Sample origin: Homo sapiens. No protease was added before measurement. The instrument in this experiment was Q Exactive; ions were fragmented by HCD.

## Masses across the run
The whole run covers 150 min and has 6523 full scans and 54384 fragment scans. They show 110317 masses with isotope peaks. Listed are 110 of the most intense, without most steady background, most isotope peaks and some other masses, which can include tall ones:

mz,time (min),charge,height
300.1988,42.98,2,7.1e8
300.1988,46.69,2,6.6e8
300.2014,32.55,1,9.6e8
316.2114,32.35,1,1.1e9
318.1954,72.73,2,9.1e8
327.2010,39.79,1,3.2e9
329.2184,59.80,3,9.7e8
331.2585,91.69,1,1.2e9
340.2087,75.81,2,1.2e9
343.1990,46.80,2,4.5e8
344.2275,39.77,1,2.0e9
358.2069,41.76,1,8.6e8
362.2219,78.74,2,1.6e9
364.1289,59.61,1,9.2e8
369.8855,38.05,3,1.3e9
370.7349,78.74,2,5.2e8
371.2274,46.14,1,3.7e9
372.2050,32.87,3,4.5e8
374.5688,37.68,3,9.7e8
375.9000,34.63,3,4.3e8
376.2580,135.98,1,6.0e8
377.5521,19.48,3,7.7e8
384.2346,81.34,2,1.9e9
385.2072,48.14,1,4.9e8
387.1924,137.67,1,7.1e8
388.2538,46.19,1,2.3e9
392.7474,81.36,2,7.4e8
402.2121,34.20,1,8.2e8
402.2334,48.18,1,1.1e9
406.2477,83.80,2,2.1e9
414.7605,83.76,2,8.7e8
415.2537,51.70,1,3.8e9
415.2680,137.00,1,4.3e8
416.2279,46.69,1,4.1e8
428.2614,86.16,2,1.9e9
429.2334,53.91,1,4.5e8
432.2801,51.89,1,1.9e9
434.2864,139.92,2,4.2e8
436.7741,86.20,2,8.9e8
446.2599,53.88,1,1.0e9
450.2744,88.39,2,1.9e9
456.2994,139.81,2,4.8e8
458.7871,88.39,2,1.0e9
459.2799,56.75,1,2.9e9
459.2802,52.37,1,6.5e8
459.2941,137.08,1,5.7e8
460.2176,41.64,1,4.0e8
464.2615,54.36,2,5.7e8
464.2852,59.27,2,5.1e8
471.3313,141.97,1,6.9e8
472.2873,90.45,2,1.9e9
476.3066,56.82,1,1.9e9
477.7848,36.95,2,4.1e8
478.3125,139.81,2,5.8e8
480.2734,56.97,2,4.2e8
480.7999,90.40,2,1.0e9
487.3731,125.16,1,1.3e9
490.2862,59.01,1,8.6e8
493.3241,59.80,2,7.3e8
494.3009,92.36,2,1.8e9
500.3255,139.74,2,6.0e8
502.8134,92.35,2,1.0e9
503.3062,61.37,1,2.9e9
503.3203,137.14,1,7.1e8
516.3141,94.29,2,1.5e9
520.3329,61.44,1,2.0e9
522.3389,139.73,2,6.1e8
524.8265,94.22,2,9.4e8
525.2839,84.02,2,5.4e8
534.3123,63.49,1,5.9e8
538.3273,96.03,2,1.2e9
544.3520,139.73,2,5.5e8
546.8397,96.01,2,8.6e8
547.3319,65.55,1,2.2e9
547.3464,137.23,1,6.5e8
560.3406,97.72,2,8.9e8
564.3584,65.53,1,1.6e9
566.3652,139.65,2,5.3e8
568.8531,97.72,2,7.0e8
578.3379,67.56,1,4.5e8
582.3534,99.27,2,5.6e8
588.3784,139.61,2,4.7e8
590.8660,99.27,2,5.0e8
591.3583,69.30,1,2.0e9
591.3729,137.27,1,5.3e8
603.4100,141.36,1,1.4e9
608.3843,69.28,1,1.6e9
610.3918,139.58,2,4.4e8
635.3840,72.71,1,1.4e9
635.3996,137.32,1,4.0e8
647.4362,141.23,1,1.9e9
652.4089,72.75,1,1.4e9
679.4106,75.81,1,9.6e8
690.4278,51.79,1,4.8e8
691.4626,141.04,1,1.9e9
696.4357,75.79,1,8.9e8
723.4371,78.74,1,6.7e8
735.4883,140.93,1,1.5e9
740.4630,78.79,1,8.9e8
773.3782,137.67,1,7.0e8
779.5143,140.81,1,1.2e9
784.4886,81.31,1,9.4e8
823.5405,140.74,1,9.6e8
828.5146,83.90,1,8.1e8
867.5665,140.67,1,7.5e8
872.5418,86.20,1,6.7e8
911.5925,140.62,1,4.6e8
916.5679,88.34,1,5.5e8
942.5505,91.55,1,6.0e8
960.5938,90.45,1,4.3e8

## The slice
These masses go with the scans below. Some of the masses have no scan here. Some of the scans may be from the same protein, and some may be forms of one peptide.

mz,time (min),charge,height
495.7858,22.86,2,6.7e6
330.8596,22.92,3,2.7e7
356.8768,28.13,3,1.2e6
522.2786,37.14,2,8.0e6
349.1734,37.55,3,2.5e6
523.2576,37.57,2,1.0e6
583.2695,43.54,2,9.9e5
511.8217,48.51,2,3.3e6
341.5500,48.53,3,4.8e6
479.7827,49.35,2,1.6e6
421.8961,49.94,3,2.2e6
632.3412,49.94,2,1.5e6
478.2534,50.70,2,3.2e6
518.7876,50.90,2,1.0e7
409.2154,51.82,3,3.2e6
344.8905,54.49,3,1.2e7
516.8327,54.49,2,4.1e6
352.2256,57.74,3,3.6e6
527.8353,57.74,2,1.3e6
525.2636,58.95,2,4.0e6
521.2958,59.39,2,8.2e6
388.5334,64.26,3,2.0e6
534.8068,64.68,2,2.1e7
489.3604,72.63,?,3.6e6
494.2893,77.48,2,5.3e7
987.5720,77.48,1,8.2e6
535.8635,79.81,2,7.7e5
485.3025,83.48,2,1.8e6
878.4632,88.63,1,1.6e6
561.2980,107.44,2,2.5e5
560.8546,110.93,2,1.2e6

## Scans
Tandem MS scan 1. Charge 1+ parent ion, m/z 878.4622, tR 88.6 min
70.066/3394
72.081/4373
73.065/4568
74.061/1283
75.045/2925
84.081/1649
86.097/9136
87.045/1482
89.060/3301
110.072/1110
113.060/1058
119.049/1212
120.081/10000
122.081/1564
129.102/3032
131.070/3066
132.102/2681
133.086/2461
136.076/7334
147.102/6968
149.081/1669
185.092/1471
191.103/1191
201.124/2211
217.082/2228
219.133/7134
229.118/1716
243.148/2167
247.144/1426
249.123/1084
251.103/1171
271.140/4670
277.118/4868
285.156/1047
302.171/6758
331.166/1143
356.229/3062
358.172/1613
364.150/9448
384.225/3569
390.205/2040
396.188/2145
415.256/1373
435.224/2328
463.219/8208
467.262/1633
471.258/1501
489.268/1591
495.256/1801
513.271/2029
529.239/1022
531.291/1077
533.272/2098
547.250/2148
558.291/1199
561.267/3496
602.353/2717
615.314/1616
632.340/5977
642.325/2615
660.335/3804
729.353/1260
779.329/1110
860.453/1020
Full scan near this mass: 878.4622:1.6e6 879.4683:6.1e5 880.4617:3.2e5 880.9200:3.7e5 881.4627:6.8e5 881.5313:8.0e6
Suggested sequence: FELGGGVSI
How sure: 99%
Close rivals: none close
From: Elongator complex protein 3 (ELP3, Q9H9T3)
Fragment ions: 72.081 Imm-V; 86.097 Imm-L/I; 120.081 Imm-F; 132.102 y1; 201.124 y2-H2O; 219.133 y2; 249.123 a2; 271.140 int(GGGV); 277.118 b2; 285.156 int(LGGG); 390.205 b3; 471.258 y6-H2O; 489.268 y6; 533.272 a6; 561.267 b6; 602.353 y7; 632.340 a7; 642.325 b7-H2O; 660.335 b7; 729.353 b8-H2O; 860.453 precursor-H2O

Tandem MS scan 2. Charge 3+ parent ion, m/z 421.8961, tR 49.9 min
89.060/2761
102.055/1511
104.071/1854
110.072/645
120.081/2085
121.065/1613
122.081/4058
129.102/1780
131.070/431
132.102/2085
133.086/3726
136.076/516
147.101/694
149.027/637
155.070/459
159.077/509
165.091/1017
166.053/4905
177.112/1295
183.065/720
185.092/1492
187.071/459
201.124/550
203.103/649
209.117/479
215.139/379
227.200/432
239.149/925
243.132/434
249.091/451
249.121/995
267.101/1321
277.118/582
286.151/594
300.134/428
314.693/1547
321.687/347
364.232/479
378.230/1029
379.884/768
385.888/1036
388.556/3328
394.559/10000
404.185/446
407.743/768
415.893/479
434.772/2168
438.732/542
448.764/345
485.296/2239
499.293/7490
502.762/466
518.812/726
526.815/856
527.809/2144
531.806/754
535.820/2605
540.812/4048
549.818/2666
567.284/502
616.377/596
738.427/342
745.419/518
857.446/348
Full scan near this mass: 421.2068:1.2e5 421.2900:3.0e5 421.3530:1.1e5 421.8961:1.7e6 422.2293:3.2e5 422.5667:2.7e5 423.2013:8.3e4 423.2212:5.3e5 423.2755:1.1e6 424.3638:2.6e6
Suggested sequence: RELRSIIETM[+15.9949]
How sure: 99%
Close rivals: none close
From: SH3 domain-containing kinase-binding protein 1 (SH3KBP1, Q96B97)
Fragment ions: 102.055 Imm-E; 166.053 y1; 203.103 y2-CH4SO; 249.091 y2-H2O; 267.101 y2; 286.151 b2; 321.687 b5++; 378.230 b6++; 415.893 precursor-H2O+++; 434.772 b7++; 499.293 b8++; 540.812 b9-H2O++; 549.818 b9++; 738.427 b6-NH3

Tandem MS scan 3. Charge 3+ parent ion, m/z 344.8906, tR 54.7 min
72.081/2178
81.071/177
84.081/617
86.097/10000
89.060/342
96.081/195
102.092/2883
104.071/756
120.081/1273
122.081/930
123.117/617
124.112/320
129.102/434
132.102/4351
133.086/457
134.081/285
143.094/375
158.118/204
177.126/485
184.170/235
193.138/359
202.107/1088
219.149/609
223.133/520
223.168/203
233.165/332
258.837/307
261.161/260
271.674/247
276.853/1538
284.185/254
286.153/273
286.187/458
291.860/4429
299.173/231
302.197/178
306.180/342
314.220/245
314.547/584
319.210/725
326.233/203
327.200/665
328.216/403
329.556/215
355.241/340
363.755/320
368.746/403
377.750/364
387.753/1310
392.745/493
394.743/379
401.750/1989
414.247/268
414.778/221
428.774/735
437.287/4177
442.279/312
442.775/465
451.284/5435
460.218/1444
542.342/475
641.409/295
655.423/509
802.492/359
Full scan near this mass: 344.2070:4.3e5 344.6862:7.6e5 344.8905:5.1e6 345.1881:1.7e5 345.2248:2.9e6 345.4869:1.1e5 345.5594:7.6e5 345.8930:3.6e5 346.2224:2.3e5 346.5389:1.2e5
Suggested sequence: REKKLFVI
How sure: 99%
Close rivals: none close
From: Probable U3 small nucleolar RNA-associated protein 11 (UTP11, Q9Y3A2)
Fragment ions: 72.081 Imm-V; 84.081 Imm-K-NH3; 86.097 Imm-L/I; 120.081 Imm-F; 132.102 y1; 233.165 int(LF-CO); 261.161 int(LF); 271.674 b4++; 286.153 b2; 319.210 b5-H2O++; 328.216 b5++; 392.745 b6-H2O++; 401.750 b6++; 414.247 b3; 442.279 b7-H2O++; 442.775 b7-NH3++; 451.284 b7++; 542.342 b4; 655.423 b5; 802.492 b6

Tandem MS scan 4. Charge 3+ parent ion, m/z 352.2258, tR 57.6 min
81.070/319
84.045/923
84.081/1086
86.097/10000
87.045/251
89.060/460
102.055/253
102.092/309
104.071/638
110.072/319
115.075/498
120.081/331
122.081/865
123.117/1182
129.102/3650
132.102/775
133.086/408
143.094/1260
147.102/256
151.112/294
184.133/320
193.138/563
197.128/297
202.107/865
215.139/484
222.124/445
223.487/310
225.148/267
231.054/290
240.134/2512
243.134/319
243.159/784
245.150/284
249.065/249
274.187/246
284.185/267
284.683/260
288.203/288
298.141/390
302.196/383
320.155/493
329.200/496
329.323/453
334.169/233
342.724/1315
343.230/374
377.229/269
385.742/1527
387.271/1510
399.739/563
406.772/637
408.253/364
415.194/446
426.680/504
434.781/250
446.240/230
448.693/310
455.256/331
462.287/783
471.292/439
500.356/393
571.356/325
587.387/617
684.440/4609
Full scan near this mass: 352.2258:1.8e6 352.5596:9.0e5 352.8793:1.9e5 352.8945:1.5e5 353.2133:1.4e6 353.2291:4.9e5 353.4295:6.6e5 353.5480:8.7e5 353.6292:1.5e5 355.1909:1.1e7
Suggested sequence: LEKPSIVRL
How sure: 99%
Close rivals: none close
From: Proteasome activator complex subunit 4 (PSME4, Q14997)
Fragment ions: 84.045 Imm-E-H2O; 84.081 Imm-K-NH3; 86.097 Imm-L/I; 102.055 Imm-E; 132.102 y1; 215.139 a2; 243.134 b2; 288.203 y2; 342.724 y6++; 343.230 a3; 387.271 y3; 406.772 y7++; 462.287 b8++; 471.292 y8++; 500.356 y4; 587.387 y5; 684.440 y6

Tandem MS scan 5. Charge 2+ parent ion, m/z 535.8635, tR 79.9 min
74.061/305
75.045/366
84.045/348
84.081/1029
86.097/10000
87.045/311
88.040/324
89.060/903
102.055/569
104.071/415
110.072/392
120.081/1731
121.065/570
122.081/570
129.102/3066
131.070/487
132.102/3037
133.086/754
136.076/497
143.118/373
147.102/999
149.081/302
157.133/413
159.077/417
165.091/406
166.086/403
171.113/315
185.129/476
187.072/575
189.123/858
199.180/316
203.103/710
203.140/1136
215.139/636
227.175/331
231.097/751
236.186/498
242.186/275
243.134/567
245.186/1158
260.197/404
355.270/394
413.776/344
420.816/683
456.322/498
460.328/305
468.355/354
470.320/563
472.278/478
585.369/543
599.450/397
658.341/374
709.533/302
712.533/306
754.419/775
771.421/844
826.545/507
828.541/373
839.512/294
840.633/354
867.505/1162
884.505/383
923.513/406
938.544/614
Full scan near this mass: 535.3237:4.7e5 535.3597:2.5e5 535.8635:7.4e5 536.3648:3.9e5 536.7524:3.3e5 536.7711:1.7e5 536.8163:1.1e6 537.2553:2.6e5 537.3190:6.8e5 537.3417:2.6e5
Suggested sequence: TEKILKILL
How sure: 99%
Close rivals: none close
From: Metal cation symporter ZIP14 (SLC39A14, Q15043)
Fragment ions: 74.061 a1; 84.045 Imm-E-H2O; 84.081 Imm-K-NH3; 86.097 Imm-L/I; 102.055 Imm-E; 132.102 y1; 203.103 a2; 227.175 y2-H2O; 231.097 b2; 242.186 int(KI); 245.186 y2; 355.270 int(KIL); 413.776 b7++; 420.816 y7++; 468.355 y4-H2O; 470.320 b8++; 472.278 b4; 585.369 b5; 599.450 y5; 712.533 y6; 826.545 b7; 840.633 y7

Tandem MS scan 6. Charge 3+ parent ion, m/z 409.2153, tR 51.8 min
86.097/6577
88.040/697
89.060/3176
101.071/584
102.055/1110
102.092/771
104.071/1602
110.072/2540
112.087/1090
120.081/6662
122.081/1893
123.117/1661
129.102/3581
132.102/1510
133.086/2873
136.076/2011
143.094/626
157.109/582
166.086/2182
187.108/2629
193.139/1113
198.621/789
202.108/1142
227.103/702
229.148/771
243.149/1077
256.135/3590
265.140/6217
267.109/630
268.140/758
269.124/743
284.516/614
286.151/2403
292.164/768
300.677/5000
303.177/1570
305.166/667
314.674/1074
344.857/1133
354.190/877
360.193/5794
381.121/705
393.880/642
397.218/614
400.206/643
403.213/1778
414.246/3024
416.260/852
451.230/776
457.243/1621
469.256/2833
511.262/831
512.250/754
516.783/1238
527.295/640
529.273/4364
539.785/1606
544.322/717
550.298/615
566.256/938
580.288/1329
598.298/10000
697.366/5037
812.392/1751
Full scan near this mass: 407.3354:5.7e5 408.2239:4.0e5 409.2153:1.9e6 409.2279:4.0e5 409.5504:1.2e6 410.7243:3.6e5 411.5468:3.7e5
Suggested sequence: REKDVERFF
How sure: 99%
Close rivals: none close
From: Serine/arginine-rich splicing factor 5 (SRSF5, Q13243)
Fragment ions: 88.040 Imm-D; 102.055 Imm-E; 112.087 Imm-R-NH3; 120.081 Imm-F; 166.086 y1; 198.621 b3-H2O++; 256.135 b4-H2O++; 265.140 b4++; 268.140 b2-H2O; 269.124 b2-NH3; 286.151 b2; 314.674 b5++; 397.218 b3-NH3; 403.213 precursor-H2O+++; 414.246 b3; 457.243 b7++; 469.256 y3; 511.262 b4-H2O; 512.250 b4-NH3; 529.273 b4; 580.288 y4-H2O; 598.298 y4; 697.366 y5; 812.392 y6

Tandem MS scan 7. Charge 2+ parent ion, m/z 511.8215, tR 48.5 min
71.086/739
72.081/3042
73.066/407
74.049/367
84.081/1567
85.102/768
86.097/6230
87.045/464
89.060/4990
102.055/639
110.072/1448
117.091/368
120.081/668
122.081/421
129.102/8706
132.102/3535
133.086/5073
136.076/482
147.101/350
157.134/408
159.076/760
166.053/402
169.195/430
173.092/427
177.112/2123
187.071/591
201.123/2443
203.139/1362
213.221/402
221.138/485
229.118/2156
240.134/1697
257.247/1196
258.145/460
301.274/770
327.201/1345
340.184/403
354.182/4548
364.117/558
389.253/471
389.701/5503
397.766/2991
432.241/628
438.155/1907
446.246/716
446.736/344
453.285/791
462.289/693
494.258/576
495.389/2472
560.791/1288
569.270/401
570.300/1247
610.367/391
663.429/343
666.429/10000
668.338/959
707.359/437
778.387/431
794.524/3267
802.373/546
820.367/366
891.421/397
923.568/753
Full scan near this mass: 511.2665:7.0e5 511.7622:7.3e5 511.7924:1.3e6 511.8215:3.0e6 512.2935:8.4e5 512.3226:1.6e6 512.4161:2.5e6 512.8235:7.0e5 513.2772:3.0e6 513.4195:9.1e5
Suggested sequence: VEKPRPLAL
How sure: 99%
Close rivals: none close
From: PHD finger protein 20 (PHF20, Q9BVI0)
Fragment ions: 72.081 Imm-V; 84.081 Imm-K-NH3; 86.097 Imm-L/I; 102.055 Imm-E; 132.102 y1; 201.123 a2; 203.139 y2; 229.118 b2; 340.184 b3-NH3; 389.253 y7-NH3++; 397.766 y7++; 453.285 y8-H2O++; 462.289 y8++; 610.367 b5; 666.429 y6; 794.524 y7; 923.568 y8

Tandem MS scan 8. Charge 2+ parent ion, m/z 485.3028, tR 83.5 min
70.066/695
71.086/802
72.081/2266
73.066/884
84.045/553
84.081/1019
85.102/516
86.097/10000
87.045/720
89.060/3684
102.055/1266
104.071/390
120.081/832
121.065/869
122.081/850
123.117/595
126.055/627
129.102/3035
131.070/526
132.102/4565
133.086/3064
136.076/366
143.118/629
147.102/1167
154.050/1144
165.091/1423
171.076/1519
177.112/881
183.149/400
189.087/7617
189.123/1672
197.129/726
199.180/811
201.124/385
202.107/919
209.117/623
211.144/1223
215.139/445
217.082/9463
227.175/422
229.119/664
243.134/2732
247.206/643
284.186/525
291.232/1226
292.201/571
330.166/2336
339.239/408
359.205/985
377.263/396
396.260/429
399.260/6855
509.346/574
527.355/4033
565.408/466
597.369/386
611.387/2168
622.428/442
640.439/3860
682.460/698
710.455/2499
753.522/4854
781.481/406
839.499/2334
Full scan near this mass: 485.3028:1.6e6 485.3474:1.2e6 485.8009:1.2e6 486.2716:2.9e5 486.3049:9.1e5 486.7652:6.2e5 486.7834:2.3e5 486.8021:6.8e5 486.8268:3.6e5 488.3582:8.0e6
Suggested sequence: SELLKPLGL
How sure: 99%
Close rivals: none close
From: Methyl-CpG-binding domain protein 4 (MBD4, O95243)
Fragment ions: 70.066 Imm-P; 84.045 Imm-E-H2O; 84.081 Imm-K-NH3; 86.097 Imm-L/I; 102.055 Imm-E; 132.102 y1; 183.149 int(PL-CO); 189.087 a2; 189.123 y2; 199.180 int(LL-CO); 211.144 int(PL); 215.139 int(EL-CO); 217.082 b2; 227.175 int(LL); 243.134 int(EL); 330.166 b3; 339.239 int(LKP); 377.263 y7++; 396.260 int(KPLG); 399.260 y4; 527.355 y5; 640.439 y6; 753.522 y7; 781.481 b7

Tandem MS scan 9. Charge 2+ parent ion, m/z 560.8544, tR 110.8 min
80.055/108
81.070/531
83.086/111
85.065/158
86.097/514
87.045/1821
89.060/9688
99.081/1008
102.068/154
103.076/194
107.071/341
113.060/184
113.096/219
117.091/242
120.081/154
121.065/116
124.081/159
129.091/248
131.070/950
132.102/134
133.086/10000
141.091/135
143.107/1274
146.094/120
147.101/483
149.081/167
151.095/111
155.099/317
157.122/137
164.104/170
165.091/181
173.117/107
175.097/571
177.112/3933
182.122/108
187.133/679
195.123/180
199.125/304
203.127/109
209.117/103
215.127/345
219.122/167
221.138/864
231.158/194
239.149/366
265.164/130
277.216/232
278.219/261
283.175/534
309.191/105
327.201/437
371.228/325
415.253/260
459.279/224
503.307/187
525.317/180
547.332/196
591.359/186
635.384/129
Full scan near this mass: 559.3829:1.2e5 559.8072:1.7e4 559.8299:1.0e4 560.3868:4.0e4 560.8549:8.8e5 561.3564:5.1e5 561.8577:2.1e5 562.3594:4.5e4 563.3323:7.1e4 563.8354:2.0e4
Suggested sequence: none found

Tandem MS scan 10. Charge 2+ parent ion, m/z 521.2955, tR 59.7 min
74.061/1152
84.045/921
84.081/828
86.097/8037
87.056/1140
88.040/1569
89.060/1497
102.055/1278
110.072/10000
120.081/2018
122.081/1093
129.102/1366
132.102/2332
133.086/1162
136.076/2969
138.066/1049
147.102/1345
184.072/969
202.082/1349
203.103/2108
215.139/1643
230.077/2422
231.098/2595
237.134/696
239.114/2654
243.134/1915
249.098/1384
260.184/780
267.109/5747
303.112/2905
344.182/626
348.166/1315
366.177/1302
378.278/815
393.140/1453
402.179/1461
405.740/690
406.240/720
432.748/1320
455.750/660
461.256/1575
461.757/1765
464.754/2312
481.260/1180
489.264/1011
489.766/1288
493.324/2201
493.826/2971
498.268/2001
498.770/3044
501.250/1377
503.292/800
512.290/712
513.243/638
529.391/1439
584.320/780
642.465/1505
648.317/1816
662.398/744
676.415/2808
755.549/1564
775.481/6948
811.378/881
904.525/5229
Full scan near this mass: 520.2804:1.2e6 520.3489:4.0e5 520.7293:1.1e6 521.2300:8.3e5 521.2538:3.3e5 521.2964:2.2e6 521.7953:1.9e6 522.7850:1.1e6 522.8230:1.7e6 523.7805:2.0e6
Suggested sequence: HEVFLQRL
How sure: 99%
Close rivals: none close
From: Sorting nexin-5 (SNX5, Q9Y5X3) (or a close relative)
Fragment ions: 84.045 Imm-E-H2O; 86.097 Imm-L/I; 102.055 Imm-E; 110.072 Imm-H; 120.081 Imm-F; 132.102 y1; 239.114 a2; 249.098 b2-H2O; 267.109 b2; 348.166 b3-H2O; 366.177 b3; 455.750 b7++; 512.290 precursor-H2O++; 513.243 b4; 676.415 y5; 775.481 y6; 904.525 y7

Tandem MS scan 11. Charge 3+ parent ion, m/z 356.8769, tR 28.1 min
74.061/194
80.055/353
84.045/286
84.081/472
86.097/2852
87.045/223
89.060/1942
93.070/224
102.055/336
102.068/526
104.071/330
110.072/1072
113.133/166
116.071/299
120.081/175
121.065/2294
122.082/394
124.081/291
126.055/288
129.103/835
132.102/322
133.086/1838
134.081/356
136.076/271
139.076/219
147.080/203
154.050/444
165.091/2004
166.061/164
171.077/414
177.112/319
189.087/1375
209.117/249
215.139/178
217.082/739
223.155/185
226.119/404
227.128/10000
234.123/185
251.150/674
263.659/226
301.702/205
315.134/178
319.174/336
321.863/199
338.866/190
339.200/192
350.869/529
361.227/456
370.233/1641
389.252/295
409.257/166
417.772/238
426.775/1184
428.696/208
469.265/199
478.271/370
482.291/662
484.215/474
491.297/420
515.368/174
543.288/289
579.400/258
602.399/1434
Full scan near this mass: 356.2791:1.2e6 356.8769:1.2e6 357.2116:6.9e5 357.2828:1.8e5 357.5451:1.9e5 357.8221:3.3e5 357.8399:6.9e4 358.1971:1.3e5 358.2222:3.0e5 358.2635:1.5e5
Suggested sequence: SELHSVRKL
How sure: 98%
Close rivals: none close
From: Cilia- and flagella-associated protein 410 (CFAP410, O43822)
Fragment ions: 84.045 Imm-E-H2O; 84.081 Imm-K-NH3; 86.097 Imm-L/I; 102.055 Imm-E; 110.072 Imm-H; 132.102 y1; 189.087 a2; 217.082 b2; 301.702 y5++; 361.227 y6-H2O++; 370.233 y6++; 417.772 y7-H2O++; 426.775 y7++; 469.265 b8++; 482.291 y8-H2O++; 491.297 y8++; 515.368 y4; 602.399 y5

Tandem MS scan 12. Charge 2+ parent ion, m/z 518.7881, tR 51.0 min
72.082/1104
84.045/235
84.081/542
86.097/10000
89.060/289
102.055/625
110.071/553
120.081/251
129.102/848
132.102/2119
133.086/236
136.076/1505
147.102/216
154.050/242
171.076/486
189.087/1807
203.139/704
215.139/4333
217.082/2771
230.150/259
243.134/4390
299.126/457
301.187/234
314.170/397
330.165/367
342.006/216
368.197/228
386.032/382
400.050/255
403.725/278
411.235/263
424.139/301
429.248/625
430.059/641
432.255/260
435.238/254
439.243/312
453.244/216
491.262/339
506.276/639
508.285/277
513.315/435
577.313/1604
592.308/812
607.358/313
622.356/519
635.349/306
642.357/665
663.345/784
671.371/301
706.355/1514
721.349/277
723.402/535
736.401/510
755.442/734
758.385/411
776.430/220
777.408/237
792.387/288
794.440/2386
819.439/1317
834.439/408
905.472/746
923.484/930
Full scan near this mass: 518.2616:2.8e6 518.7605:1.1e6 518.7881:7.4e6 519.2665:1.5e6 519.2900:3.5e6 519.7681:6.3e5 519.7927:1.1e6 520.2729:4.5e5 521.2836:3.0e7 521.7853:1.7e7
Suggested sequence: IEATKQYAL
How sure: 99%
Close rivals: none close
From: B-cell linker protein (BLNK, Q8WV28)
Fragment ions: 84.045 Imm-E-H2O; 84.081 Imm-K-NH3; 86.097 Imm-L/I; 102.055 Imm-E; 132.102 y1; 136.076 Imm-Y; 203.139 y2; 215.139 a2; 230.150 int(TK); 243.134 b2; 301.187 int(ATK); 314.170 b3; 429.248 int(ATKQ); 453.244 b8++; 491.262 int(KQYA); 622.356 y5; 671.371 b6; 723.402 y6; 776.430 y7-H2O; 777.408 y7-NH3; 794.440 y7; 834.439 b7; 905.472 b8; 923.484 y8
Probable second peptide in the scan: SELEAARM[+15.9949]L, charge 2, m/z 518.26; its peaks: 217.082 b2; 330.165 b3; 435.238 y3; 506.276 y4; 577.313 y5; 706.355 y6; 819.439 y7

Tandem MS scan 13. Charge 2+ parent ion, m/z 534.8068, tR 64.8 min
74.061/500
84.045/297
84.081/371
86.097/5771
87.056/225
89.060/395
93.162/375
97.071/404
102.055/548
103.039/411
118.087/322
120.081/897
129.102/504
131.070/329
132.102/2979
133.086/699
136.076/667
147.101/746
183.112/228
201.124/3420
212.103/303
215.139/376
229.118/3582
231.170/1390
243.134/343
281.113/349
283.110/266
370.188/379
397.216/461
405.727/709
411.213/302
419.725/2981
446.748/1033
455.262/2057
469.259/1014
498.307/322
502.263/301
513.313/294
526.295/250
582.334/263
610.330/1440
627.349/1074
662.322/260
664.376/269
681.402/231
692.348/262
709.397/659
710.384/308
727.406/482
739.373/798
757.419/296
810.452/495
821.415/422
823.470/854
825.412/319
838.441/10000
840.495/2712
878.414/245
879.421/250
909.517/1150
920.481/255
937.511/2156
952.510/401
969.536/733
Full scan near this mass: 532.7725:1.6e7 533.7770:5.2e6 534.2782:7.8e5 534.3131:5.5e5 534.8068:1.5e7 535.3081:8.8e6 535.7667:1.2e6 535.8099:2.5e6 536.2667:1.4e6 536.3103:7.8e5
Suggested sequence: VELREPNVL
How sure: 99%
Close rivals: none close
From: HLA class II histocompatibility antigen, DR alpha chain (HLA-DRA, P01903)
Fragment ions: 84.045 Imm-E-H2O; 86.097 Imm-L/I; 87.056 Imm-N; 102.055 Imm-E; 132.102 y1; 201.124 a2; 212.103 int(PN); 215.139 int(EL-CO); 229.118 b2; 231.170 y2; 243.134 int(EL); 411.213 b7-NH3++; 419.725 b7++; 469.259 b8++; 498.307 b4; 526.295 precursor-NH3++; 627.349 b5; 709.397 y6-H2O; 710.384 y6-NH3; 727.406 y6; 810.452 a7; 821.415 b7-NH3; 823.470 y7-NH3; 838.441 b7; 840.495 y7; 909.517 a8; 920.481 b8-NH3; 937.511 b8; 952.510 y8-NH3; 969.536 y8

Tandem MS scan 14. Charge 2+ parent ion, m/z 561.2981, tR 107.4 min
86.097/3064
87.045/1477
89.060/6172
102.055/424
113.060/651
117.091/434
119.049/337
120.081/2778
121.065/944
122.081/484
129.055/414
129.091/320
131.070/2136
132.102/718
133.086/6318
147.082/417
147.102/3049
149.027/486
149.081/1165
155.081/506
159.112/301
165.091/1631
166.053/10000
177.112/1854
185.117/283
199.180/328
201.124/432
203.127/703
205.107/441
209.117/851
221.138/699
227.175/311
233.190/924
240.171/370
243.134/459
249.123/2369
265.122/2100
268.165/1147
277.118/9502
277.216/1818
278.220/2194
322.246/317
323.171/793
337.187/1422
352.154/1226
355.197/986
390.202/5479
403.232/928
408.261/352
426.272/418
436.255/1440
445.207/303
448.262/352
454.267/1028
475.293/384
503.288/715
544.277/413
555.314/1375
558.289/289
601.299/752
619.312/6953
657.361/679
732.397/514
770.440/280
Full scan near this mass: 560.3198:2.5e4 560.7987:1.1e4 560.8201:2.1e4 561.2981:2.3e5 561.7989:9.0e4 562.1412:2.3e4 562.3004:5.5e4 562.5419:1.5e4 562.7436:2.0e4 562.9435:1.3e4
Suggested sequence: FEILPGLSVM[+15.9949]
How sure: 99%
Close rivals: none close
From: NADH dehydrogenase [ubiquinone] 1 alpha subcomplex subunit 1 (NDUFA1, O15239)
Fragment ions: 86.097 Imm-L/I; 102.055 Imm-E; 120.081 Imm-F; 155.081 int(PG); 166.053 y1; 199.180 int(IL-CO); 201.124 y2-CH4SO; 227.175 int(IL); 243.134 int(EI); 249.123 a2; 265.122 y2; 268.165 int(LPG); 277.118 b2; 352.154 y3; 355.197 int(PGLS); 390.202 b3; 454.267 int(PGLSV); 475.293 a4; 503.288 b4; 555.314 y6-CH4SO; 601.299 y6-H2O; 619.312 y6; 657.361 b6; 732.397 y7; 770.440 b7

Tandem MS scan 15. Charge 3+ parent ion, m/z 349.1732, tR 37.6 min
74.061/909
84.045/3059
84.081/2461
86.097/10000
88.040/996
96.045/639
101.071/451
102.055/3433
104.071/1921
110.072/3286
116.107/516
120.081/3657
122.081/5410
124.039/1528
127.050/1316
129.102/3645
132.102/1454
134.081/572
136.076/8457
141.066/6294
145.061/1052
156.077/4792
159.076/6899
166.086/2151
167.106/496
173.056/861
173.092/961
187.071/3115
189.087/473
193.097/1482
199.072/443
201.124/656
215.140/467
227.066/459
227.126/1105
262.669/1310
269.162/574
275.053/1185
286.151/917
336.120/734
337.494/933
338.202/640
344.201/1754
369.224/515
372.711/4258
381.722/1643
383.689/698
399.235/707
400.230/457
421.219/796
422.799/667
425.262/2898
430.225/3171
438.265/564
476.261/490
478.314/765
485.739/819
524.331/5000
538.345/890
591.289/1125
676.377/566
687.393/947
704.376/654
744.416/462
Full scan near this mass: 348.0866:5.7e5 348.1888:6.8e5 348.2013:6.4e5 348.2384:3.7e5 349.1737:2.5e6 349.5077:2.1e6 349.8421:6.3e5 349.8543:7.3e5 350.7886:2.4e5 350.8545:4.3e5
Suggested sequence: GEDGYVRIH
How sure: 99%
Close rivals: none close
From: Eukaryotic translation initiation factor 3 subunit I (EIF3I, Q13347)
Fragment ions: 84.045 Imm-E-H2O; 86.097 Imm-L/I; 88.040 Imm-D; 102.055 Imm-E; 110.072 Imm-H; 136.076 Imm-Y; 145.061 int(DG-CO); 156.077 y1; 159.076 a2; 173.056 int(DG); 187.071 b2; 262.669 y4++; 269.162 y2; 336.120 int(DGY); 344.201 y5++; 372.711 y6++; 421.219 y7-H2O++; 425.262 y3; 430.225 y7++; 476.261 int(GYVR); 485.739 y8-H2O++; 524.331 y4; 687.393 y5; 744.416 y6

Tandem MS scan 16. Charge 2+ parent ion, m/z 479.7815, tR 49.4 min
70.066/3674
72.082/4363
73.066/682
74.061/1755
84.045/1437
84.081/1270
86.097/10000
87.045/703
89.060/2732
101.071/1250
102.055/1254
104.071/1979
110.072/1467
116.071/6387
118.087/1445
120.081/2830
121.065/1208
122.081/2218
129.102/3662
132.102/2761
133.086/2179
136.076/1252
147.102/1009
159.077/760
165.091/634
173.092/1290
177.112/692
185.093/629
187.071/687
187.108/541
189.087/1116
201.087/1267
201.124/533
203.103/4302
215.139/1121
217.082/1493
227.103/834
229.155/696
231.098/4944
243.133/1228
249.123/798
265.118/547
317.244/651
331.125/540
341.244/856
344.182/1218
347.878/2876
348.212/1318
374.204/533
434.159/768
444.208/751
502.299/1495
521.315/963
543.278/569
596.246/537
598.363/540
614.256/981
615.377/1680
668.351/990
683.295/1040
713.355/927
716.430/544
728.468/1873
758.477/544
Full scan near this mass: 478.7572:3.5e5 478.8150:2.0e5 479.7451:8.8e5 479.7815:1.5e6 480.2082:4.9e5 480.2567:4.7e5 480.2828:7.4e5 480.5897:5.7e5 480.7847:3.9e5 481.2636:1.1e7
Suggested sequence: TEIIKNQL
How sure: 95%
Close rivals: none close
From: Fanconi anemia group B protein (FANCB, Q8NB91)
Fragment ions: 74.061 a1; 84.045 Imm-E-H2O; 84.081 Imm-K-NH3; 86.097 Imm-L/I; 101.071 Imm-Q; 102.055 Imm-E; 132.102 y1; 203.103 a2; 231.098 b2; 243.133 y2-NH3; 344.182 b3; 374.204 y3; 502.299 y4; 615.377 y5; 728.468 y6

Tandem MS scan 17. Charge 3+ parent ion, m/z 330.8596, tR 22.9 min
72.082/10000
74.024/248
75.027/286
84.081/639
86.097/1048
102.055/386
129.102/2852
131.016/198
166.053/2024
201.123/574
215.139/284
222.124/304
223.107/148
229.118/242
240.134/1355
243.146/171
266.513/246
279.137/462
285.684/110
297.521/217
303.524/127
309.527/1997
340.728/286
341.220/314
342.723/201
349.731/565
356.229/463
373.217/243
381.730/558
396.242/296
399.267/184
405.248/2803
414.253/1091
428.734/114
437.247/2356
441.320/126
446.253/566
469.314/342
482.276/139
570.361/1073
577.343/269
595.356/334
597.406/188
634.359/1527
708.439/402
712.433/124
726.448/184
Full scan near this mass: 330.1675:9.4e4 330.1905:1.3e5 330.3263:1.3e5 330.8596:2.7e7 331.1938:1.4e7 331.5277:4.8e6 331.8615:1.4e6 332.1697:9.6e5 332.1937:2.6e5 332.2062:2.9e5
Suggested sequence: VEKGGKIIM[+15.9949]
How sure: 99%
Close rivals: none close
From: Ubiquitin recognition factor in ER-associated degradation protein 1 (UFD1, Q92890)
Fragment ions: 72.082 Imm-V; 84.081 Imm-K-NH3; 86.097 Imm-L/I; 102.055 Imm-E; 166.053 y1; 201.123 a2; 215.139 y2-CH4SO; 229.118 b2; 243.146 int(KGG); 279.137 y2; 309.527 precursor-CH4SO+++; 349.731 y7-CH4SO++; 356.229 int(GGKI); 373.217 y7-NH3++; 381.730 y7++; 414.253 y8-CH4SO++; 437.247 y8-H2O++; 446.253 y8++; 570.361 y6-CH4SO; 577.343 y5; 634.359 y6; 712.433 b7

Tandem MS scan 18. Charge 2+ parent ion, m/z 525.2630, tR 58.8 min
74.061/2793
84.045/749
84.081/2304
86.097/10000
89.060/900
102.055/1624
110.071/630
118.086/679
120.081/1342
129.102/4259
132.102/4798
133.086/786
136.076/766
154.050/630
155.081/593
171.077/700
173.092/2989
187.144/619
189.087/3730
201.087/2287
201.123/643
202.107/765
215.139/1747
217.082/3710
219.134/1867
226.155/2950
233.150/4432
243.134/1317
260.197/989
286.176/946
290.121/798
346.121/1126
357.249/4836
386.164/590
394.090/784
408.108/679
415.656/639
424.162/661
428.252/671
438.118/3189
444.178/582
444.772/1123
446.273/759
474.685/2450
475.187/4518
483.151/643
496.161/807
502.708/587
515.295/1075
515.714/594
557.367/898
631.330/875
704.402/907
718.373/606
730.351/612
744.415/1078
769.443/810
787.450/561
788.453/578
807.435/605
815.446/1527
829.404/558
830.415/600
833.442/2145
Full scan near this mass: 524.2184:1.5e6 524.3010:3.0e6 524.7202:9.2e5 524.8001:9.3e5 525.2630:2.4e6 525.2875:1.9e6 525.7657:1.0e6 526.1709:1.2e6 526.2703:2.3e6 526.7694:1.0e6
Suggested sequence: SEEM[+15.9949]SLPKL
How sure: 99%
Close rivals: none close
From: BRISC and BRCA1-A complex member 1 (BABAM1, Q9NWV8)
Fragment ions: 84.045 Imm-E-H2O; 84.081 Imm-K-NH3; 86.097 Imm-L/I; 102.055 Imm-E; 132.102 y1; 189.087 a2; 217.082 b2; 260.197 y2; 346.121 b3; 357.249 y3; 557.367 y5; 704.402 y6; 769.443 y7-CH4SO; 833.442 y7

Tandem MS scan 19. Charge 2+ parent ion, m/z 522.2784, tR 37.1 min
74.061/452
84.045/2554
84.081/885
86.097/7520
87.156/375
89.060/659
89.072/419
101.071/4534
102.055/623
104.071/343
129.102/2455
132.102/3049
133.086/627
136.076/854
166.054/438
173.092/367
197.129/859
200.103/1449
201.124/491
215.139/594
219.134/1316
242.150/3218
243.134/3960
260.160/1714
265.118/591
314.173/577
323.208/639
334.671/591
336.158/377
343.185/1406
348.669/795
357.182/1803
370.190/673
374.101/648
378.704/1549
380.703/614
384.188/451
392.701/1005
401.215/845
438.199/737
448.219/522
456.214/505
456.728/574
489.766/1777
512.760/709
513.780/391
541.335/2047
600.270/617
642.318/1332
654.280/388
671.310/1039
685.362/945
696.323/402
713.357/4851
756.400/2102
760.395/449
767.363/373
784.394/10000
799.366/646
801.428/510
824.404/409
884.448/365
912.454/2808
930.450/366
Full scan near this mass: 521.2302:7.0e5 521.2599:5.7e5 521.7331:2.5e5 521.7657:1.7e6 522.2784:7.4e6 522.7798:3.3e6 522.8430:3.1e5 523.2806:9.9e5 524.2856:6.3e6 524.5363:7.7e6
Suggested sequence: IERENAAQL
How sure: 99%
Close rivals: none close
From: TBC1 domain family member 10B (TBC1D10B, Q4KMP7)
Fragment ions: 84.045 Imm-E-H2O; 86.097 Imm-L/I; 101.071 Imm-Q; 102.055 Imm-E; 132.102 y1; 200.103 int(AQ); 215.139 a2; 242.150 y2-H2O; 243.134 b2; 260.160 y2; 314.173 y3-NH3; 348.669 b6-NH3++; 357.182 b6++; 384.188 b7-NH3++; 392.701 b7++; 401.215 y7++; 448.219 b8-NH3++; 456.728 b8++; 642.318 b5; 685.362 a6; 696.323 b6-NH3; 713.357 b6; 756.400 a7; 767.363 b7-NH3; 784.394 b7; 801.428 y7; 912.454 b8

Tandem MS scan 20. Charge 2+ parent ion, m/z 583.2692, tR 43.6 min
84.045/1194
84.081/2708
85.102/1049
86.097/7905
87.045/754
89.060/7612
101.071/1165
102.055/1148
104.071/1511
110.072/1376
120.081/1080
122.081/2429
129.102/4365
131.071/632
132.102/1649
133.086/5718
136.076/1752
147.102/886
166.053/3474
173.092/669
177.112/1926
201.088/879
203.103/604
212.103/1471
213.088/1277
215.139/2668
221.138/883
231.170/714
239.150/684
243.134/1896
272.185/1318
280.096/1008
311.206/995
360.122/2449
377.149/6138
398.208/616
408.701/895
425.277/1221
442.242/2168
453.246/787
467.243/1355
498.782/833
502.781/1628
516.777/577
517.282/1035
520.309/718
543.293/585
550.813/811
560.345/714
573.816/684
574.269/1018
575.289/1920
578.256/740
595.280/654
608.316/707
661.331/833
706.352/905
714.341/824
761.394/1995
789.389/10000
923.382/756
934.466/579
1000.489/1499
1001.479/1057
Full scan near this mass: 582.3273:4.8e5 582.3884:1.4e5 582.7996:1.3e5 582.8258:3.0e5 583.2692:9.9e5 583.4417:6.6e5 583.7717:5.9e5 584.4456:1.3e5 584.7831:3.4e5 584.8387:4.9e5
Suggested sequence: LEDRFQPNM[+15.9949]
How sure: 99%
Close rivals: none close
From: Proteasome subunit beta type-10 (PSMB10, P40306)
Fragment ions: 84.045 Imm-E-H2O; 86.097 Imm-L/I; 101.071 Imm-Q; 102.055 Imm-E; 120.081 Imm-F; 166.053 y1; 215.139 a2; 243.134 b2; 280.096 y2; 360.122 y3-NH3; 377.149 y3; 574.269 precursor-H2O++; 661.331 b5; 761.394 a6; 789.389 b6; 1000.489 b8

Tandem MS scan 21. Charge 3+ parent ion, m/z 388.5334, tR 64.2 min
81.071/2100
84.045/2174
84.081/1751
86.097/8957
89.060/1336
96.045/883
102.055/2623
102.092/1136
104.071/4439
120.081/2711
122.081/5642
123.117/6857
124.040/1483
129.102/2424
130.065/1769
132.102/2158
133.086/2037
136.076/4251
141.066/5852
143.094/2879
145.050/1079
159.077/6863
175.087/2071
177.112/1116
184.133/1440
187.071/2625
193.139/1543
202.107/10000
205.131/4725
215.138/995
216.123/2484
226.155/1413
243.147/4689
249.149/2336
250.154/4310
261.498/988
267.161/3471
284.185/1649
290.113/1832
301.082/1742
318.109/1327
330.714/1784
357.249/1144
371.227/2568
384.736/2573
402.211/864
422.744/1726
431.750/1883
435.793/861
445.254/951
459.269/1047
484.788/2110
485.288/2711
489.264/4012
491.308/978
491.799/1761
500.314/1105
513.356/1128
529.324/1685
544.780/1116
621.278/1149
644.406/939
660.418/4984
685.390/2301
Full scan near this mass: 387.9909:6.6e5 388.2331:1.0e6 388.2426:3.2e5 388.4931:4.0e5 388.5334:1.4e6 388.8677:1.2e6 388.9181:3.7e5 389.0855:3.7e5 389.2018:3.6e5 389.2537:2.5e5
Suggested sequence: no confident match

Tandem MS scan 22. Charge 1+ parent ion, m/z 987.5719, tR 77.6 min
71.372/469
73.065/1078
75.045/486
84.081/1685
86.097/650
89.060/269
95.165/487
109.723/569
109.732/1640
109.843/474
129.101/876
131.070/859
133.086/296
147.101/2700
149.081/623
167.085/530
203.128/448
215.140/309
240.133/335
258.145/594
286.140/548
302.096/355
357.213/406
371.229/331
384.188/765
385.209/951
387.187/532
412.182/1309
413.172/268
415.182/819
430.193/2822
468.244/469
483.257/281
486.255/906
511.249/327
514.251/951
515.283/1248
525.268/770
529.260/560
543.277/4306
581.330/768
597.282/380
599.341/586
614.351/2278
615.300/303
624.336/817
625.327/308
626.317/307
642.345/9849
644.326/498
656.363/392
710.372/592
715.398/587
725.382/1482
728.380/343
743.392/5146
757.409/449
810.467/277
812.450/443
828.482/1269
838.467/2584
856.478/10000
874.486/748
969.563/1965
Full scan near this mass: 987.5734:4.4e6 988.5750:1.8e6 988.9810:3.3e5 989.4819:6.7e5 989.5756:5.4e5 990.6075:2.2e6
Suggested sequence: KEGDIVTLI
How sure: 99%
Close rivals: none close
From: SH3 domain-containing kinase-binding protein 1 (SH3KBP1, Q96B97)
Fragment ions: 84.081 Imm-K-NH3; 86.097 Imm-L/I; 215.140 int(TL); 258.145 b2; 286.140 int(GDI); 302.096 int(EGD); 385.209 int(GDIV); 412.182 b4-H2O; 415.182 int(EGDI); 430.193 b4; 515.283 a5; 525.268 b5-H2O; 543.277 b5; 614.351 a6; 624.336 b6-H2O; 642.345 b6; 715.398 a7; 725.382 b7-H2O; 743.392 b7; 828.482 a8; 838.467 b8-H2O; 856.478 b8; 969.563 precursor-H2O

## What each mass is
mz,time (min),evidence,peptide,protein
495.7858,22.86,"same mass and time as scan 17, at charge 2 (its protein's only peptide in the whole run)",VEKGGKIIM[+15.9949],UFD1 (rests on one peptide)
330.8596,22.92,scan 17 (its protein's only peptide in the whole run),VEKGGKIIM[+15.9949],UFD1 (rests on one peptide)
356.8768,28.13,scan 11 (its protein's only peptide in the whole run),SELHSVRKL,CFAP410 (rests on one peptide)
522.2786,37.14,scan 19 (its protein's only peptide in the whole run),IERENAAQL,TBC1D10B (rests on one peptide)
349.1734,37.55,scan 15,GEDGYVRIH,EIF3I
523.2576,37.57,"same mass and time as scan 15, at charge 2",GEDGYVRIH,EIF3I
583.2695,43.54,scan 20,LEDRFQPNM[+15.9949],PSMB10
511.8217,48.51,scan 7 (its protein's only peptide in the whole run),VEKPRPLAL,PHF20 (rests on one peptide)
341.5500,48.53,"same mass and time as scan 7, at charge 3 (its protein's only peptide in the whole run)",VEKPRPLAL,PHF20 (rests on one peptide)
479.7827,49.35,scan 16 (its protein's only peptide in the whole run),TEIIKNQL,FANCB (rests on one peptide)
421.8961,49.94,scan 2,RELRSIIETM[+15.9949],SH3KBP1
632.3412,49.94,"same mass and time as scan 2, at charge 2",RELRSIIETM[+15.9949],SH3KBP1
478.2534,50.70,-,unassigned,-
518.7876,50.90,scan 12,IEATKQYAL,BLNK
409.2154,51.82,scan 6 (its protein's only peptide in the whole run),REKDVERFF,SRSF5 (rests on one peptide)
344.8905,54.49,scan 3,REKKLFVI,UTP11
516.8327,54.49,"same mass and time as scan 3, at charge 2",REKKLFVI,UTP11
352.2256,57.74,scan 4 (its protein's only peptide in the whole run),LEKPSIVRL,PSME4 (rests on one peptide)
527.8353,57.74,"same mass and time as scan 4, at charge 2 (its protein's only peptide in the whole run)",LEKPSIVRL,PSME4 (rests on one peptide)
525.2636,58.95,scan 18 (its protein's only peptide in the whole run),SEEM[+15.9949]SLPKL,BABAM1 (rests on one peptide)
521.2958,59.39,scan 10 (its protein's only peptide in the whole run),HEVFLQRL,SNX5 (or a close relative) (rests on one peptide)
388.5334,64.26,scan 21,unassigned,-
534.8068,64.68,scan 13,VELREPNVL,HLA-DRA
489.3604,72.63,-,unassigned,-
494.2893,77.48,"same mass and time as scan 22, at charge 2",KEGDIVTLI,SH3KBP1
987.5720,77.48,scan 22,KEGDIVTLI,SH3KBP1
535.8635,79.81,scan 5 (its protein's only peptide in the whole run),TEKILKILL,SLC39A14 (rests on one peptide)
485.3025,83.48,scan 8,SELLKPLGL,MBD4
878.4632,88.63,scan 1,FELGGGVSI,ELP3
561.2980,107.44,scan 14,FEILPGLSVM[+15.9949],NDUFA1
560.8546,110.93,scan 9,unassigned,-

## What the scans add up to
- Scans 2 and 22: 2 peptides of SH3 domain-containing kinase-binding protein 1 (SH3KBP1, Q96B97). These scans cover residues 289-297 and 617-626 of its 665 residues.